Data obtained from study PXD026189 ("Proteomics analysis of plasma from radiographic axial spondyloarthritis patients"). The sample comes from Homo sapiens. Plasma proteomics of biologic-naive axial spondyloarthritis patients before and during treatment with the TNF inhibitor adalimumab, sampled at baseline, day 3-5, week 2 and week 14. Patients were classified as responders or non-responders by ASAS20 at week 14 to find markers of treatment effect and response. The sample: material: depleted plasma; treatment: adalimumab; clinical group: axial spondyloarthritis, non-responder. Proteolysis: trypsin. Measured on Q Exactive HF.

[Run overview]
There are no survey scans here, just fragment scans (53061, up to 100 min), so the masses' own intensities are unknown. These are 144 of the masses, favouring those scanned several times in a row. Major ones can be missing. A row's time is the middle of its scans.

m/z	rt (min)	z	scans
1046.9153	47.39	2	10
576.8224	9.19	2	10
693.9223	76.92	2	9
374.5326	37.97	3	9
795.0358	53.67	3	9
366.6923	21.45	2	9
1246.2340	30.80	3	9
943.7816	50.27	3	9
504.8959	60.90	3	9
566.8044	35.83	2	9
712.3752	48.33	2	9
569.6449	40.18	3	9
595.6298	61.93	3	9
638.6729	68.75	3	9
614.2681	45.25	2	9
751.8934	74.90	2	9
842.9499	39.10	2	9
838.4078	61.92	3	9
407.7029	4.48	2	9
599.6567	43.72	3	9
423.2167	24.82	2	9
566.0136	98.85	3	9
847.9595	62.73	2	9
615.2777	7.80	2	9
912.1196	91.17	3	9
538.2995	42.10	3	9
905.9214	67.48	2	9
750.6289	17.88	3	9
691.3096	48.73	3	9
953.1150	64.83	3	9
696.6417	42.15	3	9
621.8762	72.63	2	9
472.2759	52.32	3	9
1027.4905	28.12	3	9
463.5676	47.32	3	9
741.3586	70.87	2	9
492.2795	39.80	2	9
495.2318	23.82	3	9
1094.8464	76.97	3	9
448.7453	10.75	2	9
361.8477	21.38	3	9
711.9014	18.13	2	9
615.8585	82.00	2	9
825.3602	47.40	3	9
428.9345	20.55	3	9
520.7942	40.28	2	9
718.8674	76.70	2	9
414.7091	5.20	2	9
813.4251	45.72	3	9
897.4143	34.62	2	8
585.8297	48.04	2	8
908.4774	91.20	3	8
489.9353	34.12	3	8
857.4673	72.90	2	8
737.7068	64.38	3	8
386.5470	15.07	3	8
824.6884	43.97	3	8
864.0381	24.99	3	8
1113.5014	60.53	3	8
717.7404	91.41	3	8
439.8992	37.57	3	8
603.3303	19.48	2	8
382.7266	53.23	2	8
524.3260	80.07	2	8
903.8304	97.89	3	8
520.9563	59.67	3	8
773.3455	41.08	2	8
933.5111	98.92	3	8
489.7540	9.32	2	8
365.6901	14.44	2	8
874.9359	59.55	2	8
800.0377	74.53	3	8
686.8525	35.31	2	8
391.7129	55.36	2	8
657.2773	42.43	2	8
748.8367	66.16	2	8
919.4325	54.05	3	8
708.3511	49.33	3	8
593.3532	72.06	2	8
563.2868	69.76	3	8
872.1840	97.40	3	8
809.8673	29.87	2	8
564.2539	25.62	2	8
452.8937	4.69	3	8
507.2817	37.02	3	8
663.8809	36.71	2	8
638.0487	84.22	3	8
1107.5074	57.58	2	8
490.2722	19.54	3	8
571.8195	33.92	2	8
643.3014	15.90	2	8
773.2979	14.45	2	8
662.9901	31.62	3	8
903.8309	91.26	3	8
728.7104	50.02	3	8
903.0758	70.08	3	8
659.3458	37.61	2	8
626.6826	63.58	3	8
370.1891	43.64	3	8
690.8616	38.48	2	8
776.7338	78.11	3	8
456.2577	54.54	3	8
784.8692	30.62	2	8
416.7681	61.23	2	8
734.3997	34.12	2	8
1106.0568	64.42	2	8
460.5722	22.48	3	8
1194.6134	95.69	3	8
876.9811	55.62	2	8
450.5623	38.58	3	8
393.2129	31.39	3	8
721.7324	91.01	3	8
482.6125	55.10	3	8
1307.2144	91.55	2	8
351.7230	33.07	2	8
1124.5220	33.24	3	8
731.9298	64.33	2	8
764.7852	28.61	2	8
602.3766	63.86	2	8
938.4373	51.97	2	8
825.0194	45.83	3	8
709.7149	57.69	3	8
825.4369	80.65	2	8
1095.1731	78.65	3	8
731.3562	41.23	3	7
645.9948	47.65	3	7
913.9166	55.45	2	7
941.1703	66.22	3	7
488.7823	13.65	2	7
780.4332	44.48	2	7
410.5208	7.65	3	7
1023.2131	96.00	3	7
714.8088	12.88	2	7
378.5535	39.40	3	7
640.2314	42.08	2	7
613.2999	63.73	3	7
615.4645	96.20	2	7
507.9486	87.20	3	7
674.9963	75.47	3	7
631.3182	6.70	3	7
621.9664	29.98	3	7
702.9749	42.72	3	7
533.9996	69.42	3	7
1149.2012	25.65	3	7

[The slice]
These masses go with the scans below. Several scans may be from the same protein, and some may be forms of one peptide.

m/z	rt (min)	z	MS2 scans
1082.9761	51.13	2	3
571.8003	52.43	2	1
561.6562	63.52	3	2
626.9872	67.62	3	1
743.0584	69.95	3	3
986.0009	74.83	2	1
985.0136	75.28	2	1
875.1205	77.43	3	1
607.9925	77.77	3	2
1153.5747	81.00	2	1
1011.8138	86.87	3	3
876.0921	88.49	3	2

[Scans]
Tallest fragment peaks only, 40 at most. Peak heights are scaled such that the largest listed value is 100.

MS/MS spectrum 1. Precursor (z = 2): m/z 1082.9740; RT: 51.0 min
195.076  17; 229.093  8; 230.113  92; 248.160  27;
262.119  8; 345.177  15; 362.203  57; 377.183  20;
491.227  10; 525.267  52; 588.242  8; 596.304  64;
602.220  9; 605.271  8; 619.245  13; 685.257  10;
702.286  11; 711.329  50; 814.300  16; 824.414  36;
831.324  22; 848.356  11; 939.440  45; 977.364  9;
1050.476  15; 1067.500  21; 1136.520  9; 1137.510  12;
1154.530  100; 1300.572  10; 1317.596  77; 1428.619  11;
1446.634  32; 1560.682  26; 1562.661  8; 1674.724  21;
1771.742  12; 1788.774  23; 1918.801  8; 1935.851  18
Ranking:
#1 TQFNNNEYSQDLDAYNTK (0.99)
Annotated peaks: 248.160 [y2 +TK], 362.203 [y3 +N], 525.267 [y4 +Y], 596.304 [y5 +A], 711.329 [y6 +D], 824.414 [y7 +L], 939.440 [y8 +D], 1067.500 [y9 +Q], 1154.530 [y10 +S], 1317.596 [y11 +Y], 1446.634 [y12 +E], 1560.682 [y13 +N], 1674.724 [y14 +N], 1788.774 [y15 +N], 1935.851 [y16 +F], 230.113 [b2 +TQ], 377.183 [b3 +F], 491.227 [b4 +N], 605.271 [b5 +N], 848.356 [b7 +NE], 345.177 [y3-NH3], 1050.476 [y9-NH3], 1136.520 [y10-H2O], 1137.510 [y10-NH3], 1300.572 [y11-NH3], 1428.619 [y12-H2O], 1771.742 [y15-NH3], 1918.801 [y16-NH3], 588.242 [b5-NH3], 702.286 [b6-NH3], 831.324 [b7-NH3], 229.093 [int. NN], 262.119 [int. FN]

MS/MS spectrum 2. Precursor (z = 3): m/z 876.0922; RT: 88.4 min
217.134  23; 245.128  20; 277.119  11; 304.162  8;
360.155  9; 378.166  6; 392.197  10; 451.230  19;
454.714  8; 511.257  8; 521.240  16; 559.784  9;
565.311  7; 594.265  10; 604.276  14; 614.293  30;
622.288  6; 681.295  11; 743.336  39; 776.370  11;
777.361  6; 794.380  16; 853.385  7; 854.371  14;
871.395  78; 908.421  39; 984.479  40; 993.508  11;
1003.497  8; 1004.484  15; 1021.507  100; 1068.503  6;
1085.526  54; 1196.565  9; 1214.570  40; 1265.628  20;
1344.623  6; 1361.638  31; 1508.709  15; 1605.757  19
Ranking:
#1 NQDVHSINLPFFETLQEYFER (0.99)
Annotated peaks: 304.162 [y2 +ER], 451.230 [y3 +F], 614.293 [y4 +Y], 743.336 [y5 +E], 871.395 [y6 +Q], 984.479 [y7 +L], 1085.526 [y8 +T], 1214.570 [y9 +E], 1361.638 [y10 +F], 1508.709 [y11 +F], 1605.757 [y12 +P], 594.265 [b5], 681.295 [b6 +S], 794.380 [b7 +I], 908.421 [b8 +N], 454.714 [b8 2+], 1021.507 [b9 +L], 511.257 [b9 2+], 559.784 [b10 2+ +P], 1265.628 [b11 +F], 853.385 [y6-H2O], 854.371 [y6-NH3], 1068.503 [y8-NH3], 1196.565 [y9-H2O], 1344.623 [y10-NH3], 776.370 [b7-H2O], 1003.497 [b9-H2O], 1004.484 [b9-NH3], 993.508 [a9], 217.134 [int. PF-CO], 245.128 [int. PF], 277.119 [int. FE], 360.155 [int. FET-H2O], 378.166 [int. FET], 392.197 [int. PFF], 521.240 [int. PFFE], 622.288 [int. PFFET]

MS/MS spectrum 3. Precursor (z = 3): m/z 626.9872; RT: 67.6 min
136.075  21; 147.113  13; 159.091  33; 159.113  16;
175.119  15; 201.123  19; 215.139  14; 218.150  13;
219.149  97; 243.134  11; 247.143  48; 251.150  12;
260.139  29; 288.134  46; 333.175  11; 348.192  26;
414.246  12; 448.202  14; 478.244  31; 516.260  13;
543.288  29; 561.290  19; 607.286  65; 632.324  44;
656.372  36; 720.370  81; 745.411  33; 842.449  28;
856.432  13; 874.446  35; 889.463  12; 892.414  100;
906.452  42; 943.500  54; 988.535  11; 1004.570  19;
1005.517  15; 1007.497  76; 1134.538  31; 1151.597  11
Ranking:
#1 YRITENDIQ(deam)IALDDAK (0.40)
Annotated peaks: 147.113 [y1 +K], 218.150 [y2 +A], 333.175 [y3 +D], 448.202 [y4 +D], 561.290 [y5 +L], 632.324 [y6 +A], 745.411 [y7 +I], 874.446 [y8 +Q(deam)], 892.414 [b7], 1134.538 [b9 +IQ(deam)], 201.123 [y2-NH3], 856.432 [y8-H2O], 136.075 [imm. Y]

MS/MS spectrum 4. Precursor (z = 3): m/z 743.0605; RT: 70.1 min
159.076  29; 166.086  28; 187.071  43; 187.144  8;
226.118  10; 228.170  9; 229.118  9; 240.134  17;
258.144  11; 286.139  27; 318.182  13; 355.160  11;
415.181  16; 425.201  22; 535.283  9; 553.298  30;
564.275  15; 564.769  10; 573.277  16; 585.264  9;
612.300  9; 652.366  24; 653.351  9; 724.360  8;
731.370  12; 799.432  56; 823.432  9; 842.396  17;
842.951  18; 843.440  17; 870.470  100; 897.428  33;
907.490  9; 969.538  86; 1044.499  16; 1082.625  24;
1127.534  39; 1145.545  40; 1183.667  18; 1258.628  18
Ranking:
#1 DAVEKPQEFTIVAFVKYDK (0.99)
Annotated peaks: 425.201 [y3 +YDK], 553.298 [y4 +K], 652.366 [y5 +V], 799.432 [y6 +F], 870.470 [y7 +A], 969.538 [y8 +V], 1082.625 [y9 +I], 1183.667 [y10 +T], 842.951 [y14 2+], 187.071 [b2 +DA], 286.139 [b3 +V], 415.181 [b4 +E], 897.428 [b8], 1044.499 [b9 +F], 1145.545 [b10 +T], 573.277 [b10 2+], 1258.628 [b11 +I], 535.283 [y4-H2O], 1127.534 [b10-H2O], 564.275 [b10-H2O 2+], 159.076 [a2], 258.144 [a3], 226.118 [int. PQ], 228.170 [int. VK], 229.118 [int. VE], 318.182 [int. VAF], 355.160 [int. PQE]

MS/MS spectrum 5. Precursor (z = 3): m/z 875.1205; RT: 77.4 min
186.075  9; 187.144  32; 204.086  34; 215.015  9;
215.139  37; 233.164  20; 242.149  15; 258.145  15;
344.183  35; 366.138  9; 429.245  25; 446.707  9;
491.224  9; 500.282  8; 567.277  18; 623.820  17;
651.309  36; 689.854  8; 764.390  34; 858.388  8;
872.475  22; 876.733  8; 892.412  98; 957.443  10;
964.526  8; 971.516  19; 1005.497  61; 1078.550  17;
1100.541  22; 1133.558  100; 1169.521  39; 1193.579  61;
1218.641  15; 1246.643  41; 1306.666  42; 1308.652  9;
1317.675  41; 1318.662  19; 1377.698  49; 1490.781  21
Ranking:
#1 YRITENDIQIALDDAKINFNEK (0.90)
Annotated peaks: 651.309 [y5], 764.390 [y6 +I], 1078.550 [y9 +DAK], 1193.579 [y10 +D], 1306.666 [y11 +L], 1377.698 [y12 +A], 1490.781 [y13 +I], 892.412 [b7], 446.707 [b7 2+], 1005.497 [b8 +I], 1133.558 [b9 +Q], 567.277 [b9 2+], 1246.643 [b10 +I], 623.820 [b10 2+], 1317.675 [b11 +A], 258.145 [y2-H2O], 1218.641 [a10], 187.144 [int. IT-CO], 215.139 [int. IT], 242.149 [int. IQ], 344.183 [int. ITE], 500.282 [int. RITE]

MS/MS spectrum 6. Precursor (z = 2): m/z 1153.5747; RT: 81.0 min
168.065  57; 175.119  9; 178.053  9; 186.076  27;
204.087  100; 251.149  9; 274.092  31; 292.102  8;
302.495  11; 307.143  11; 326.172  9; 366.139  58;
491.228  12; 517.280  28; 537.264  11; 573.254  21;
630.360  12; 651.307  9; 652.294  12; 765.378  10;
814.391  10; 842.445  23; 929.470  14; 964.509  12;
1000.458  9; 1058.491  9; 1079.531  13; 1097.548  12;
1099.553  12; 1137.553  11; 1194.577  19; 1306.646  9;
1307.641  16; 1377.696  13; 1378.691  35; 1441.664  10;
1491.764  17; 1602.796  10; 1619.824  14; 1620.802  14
Ranking:
#1 ITENDIQIALDDAKIN(deam)FNEK isolated at M+1 (0.85)
Annotated peaks: 537.264 [y4], 652.294 [y5 +N(deam)], 765.378 [y6 +I], 964.509 [y8 +AK], 1079.531 [y9 +D], 1194.577 [y10 +D], 1307.641 [y11 +L], 1378.691 [y12 +A], 1491.764 [y13 +I], 1619.824 [y14 +Q], 573.254 [b5], 814.391 [b7 +IQ], 1602.796 [y14-NH3], 326.172 [b3-H2O]

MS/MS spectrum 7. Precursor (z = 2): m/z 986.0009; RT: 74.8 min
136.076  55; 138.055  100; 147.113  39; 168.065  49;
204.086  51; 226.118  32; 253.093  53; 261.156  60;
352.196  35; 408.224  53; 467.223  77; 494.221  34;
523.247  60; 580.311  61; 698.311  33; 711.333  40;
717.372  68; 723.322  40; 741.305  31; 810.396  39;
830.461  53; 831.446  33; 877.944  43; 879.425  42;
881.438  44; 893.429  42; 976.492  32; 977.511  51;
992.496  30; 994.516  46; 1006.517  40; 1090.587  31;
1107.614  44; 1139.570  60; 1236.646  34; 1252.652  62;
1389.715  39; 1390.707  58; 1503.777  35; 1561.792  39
Ranking:
#1 TIHDLHLFIEN(deam)IDFNK isolated at M+1 (0.90)
Annotated peaks: 147.113 [y1 +K], 261.156 [y2 +N], 408.224 [y3 +F], 523.247 [y4 +D], 1390.707 [y11], 1503.777 [y12 +L], 352.196 [b3 +TIH], 467.223 [b4 +D], 580.311 [b5 +L], 717.372 [b6 +H], 830.461 [b7 +L], 977.511 [b8 +F], 1090.587 [b9 +I], 976.492 [precursor-H2O 2+]

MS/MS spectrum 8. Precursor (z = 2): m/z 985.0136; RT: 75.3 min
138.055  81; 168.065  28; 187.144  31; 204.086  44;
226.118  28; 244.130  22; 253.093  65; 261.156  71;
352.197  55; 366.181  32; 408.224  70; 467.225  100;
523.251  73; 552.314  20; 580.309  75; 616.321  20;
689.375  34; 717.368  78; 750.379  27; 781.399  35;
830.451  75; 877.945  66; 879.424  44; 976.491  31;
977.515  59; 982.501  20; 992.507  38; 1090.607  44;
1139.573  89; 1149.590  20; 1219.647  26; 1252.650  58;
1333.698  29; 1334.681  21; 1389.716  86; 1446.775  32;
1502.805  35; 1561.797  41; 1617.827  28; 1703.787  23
Ranking:
#1 TIHDLHLFIENIDFNK (0.99)
Annotated peaks: 261.156 [y2 +NK], 408.224 [y3 +F], 523.251 [y4 +D], 750.379 [y6 +NI], 879.424 [y7 +E], 992.507 [y8 +I], 1139.573 [y9 +F], 1252.650 [y10 +L], 1389.716 [y11 +H], 1502.805 [y12 +L], 1617.827 [y13 +D], 877.945 [y14 2+ +H], 352.197 [b3 +TIH], 467.225 [b4 +D], 580.309 [b5 +L], 717.368 [b6 +H], 830.451 [b7 +L], 977.515 [b8 +F], 1090.607 [b9 +I], 1219.647 [b10 +E], 1333.698 [b11 +N], 1446.775 [b12 +I], 1561.797 [b13 +D], 781.399 [b13 2+], 244.130 [y2-NH3], 187.144 [a2], 552.314 [a5], 689.375 [a6], 976.491 [precursor-NH3 2+], 253.093 [int. HD]

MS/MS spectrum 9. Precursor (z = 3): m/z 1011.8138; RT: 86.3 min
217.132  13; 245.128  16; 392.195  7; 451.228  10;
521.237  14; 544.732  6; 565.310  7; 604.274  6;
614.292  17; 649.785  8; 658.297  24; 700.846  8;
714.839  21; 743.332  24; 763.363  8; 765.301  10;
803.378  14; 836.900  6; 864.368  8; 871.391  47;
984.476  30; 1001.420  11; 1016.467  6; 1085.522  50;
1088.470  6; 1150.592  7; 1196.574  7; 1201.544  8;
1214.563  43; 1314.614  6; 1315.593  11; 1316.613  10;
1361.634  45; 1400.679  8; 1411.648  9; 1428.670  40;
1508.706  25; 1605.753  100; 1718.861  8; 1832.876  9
Relative to scan 2, the neutral mass is about 407.16 Da heavier. Recurring here: scan 2's y5, y6, y7, y8, y9, y10, y11 and y12. Shifted by that mass, divided by the ion's charge: scan 2's b5 to 1001.420 (b8 here), b6 to 1088.470 (b9 here), b7 to 1201.544 (b10 here), b8 to 1315.593 (b11 here), b8 2+ to 658.297 (b11 2+ here).
Ranking:
#1 YDKNQ(deam)DVHSINLPFFETLQEYFER (0.80)
#2 YDKN(deam)QDVHSINLPFFETLQEYFER (0.15)
Annotated peaks, assuming the first: 451.228 [y3 +FER], 614.292 [y4 +Y], 743.332 [y5 +E], 871.391 [y6 +Q], 984.476 [y7 +L], 1085.522 [y8 +T], 1214.563 [y9 +E], 1361.634 [y10 +F], 1508.706 [y11 +F], 1605.753 [y12 +P], 803.378 [y12 2+], 1832.876 [y14 +NL], 521.237 [b4], 765.301 [b6 +Q(deam)D], 864.368 [b7 +V], 1001.420 [b8 +H], 1088.470 [b9 +S], 544.732 [b9 2+], 1201.544 [b10 +I], 1315.593 [b11 +N], 658.297 [b11 2+], 1428.670 [b12 +L], 714.839 [b12 2+], 763.363 [b13 2+ +P], 836.900 [b14 2+ +F], 649.785 [b11-NH3 2+], 1411.648 [b12-NH3], 1016.467 [b17-H2O 2+], 1400.679 [a12], 217.132 [int. PF-CO], 245.128 [int. PF], 392.195 [int. PFF]

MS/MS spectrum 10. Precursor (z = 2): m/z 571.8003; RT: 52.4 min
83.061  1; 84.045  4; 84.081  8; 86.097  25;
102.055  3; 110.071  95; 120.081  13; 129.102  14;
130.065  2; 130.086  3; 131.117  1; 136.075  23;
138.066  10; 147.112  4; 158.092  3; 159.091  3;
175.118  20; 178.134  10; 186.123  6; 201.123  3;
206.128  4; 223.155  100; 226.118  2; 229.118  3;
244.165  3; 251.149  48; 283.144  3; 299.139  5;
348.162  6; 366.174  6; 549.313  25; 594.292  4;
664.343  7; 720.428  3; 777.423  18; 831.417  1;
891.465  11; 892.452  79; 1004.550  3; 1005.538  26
Ranking:
#1 HIN(deam)IDQFVR (0.99)
Annotated peaks: 175.118 [y1 +R], 549.313 [y4 +QFV], 664.343 [y5 +D], 777.423 [y6 +I], 892.452 [y7 +N(deam)], 1005.538 [y8 +I], 251.149 [b2 +HI], 366.174 [b3 +N(deam)], 594.292 [b5 +ID], 158.092 [y1-NH3], 348.162 [b3-H2O], 223.155 [a2], 201.123 [int. IN(deam)-CO], 229.118 [int. IN(deam)], 84.045 [imm. Q-NH3], 86.097 [imm. L/I], 110.071 [imm. H], 120.081 [imm. F]

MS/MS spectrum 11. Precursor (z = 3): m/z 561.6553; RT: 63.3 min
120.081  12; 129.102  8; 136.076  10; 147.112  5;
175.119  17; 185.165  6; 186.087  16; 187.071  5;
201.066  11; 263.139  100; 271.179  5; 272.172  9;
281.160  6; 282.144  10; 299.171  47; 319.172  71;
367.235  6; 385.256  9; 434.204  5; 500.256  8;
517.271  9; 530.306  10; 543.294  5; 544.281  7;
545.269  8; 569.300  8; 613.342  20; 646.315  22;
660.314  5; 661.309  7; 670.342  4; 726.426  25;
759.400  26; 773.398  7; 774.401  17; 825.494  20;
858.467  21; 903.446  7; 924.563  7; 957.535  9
Ranking:
#1 NRQTIIVVLENVQ(deam)R (0.60)
#2 NRQTIIVVLEN(deam)VQR (0.40)
Annotated peaks, assuming the first: 175.119 [y1 +R], 517.271 [y4 +NVQ(deam)], 646.315 [y5 +E], 759.400 [y6 +L], 858.467 [y7 +V], 957.535 [y8 +V], 500.256 [b4], 613.342 [b5 +I], 726.426 [b6 +I], 825.494 [b7 +V], 924.563 [b8 +V]

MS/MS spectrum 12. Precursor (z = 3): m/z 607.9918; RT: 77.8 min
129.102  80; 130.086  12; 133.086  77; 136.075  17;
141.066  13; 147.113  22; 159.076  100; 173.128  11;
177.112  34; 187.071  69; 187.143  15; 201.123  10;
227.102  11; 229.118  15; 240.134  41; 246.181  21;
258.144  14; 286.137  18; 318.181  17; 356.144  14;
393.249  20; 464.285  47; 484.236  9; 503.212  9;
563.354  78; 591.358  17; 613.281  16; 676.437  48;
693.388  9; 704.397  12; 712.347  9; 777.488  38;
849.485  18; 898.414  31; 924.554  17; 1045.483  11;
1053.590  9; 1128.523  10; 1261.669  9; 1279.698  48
Ranking:
#1 DAVEKPQ(deam)EFTIVAFVK (0.95)
Annotated peaks: 147.113 [y1 +K], 246.181 [y2 +V], 393.249 [y3 +F], 464.285 [y4 +A], 563.354 [y5 +V], 676.437 [y6 +I], 777.488 [y7 +T], 924.554 [y8 +F], 1053.590 [y9 +E], 1279.698 [y11 +PQ(deam)], 704.397 [y12 2+ +K], 187.071 [b2 +DA], 286.137 [b3 +V], 898.414 [b8], 1045.483 [b9 +F], 129.102 [y1-H2O], 130.086 [y1-NH3], 1261.669 [y11-H2O], 1128.523 [b10-H2O], 159.076 [a2], 258.144 [a3], 201.123 [int. VE-CO], 227.102 [int. PQ(deam)], 229.118 [int. VE], 318.181 [int. VAF], 356.144 [int. PQ(deam)E], 484.236 [int. EKPQ(deam)], 503.212 [int. PQ(deam)EF]

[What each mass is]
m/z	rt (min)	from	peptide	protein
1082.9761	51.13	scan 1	TQFNNNEYSQDLDAYNTK	APOB
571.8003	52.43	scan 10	HIN(deam)IDQFVR	APOB
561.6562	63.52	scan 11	NRQTIIVVLENVQ(deam)R (site uncertain)	APOB
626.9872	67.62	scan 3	YRITENDIQ(deam)IALDDAK (only a guess)	APOB, if the peptide is right
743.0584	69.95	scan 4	DAVEKPQEFTIVAFVKYDK	APOB
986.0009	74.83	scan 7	TIHDLHLFIEN(deam)IDFNK isolated at M+1	APOB
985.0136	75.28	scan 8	TIHDLHLFIENIDFNK	APOB
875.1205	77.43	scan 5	YRITENDIQIALDDAKINFNEK	APOB
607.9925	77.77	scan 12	DAVEKPQ(deam)EFTIVAFVK	APOB
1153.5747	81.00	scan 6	ITENDIQIALDDAKIN(deam)FNEK isolated at M+1	APOB
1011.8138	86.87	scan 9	YDKNQ(deam)DVHSINLPFFETLQEYFER (site uncertain)	APOB
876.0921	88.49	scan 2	NQDVHSINLPFFETLQEYFER	APOB

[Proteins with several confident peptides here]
- Scans 1, 2, 4, 5, 6, 7, 8, 9, 10, 11 and 12: 10 peptides of Apolipoprotein B-100 (APOB, P04114). These scans cover residues 1985-2002, 2044-2097, 2101-2109, 2149-2170 and 2225-2240 of its 4563 residues. Scan 3 may belong here too.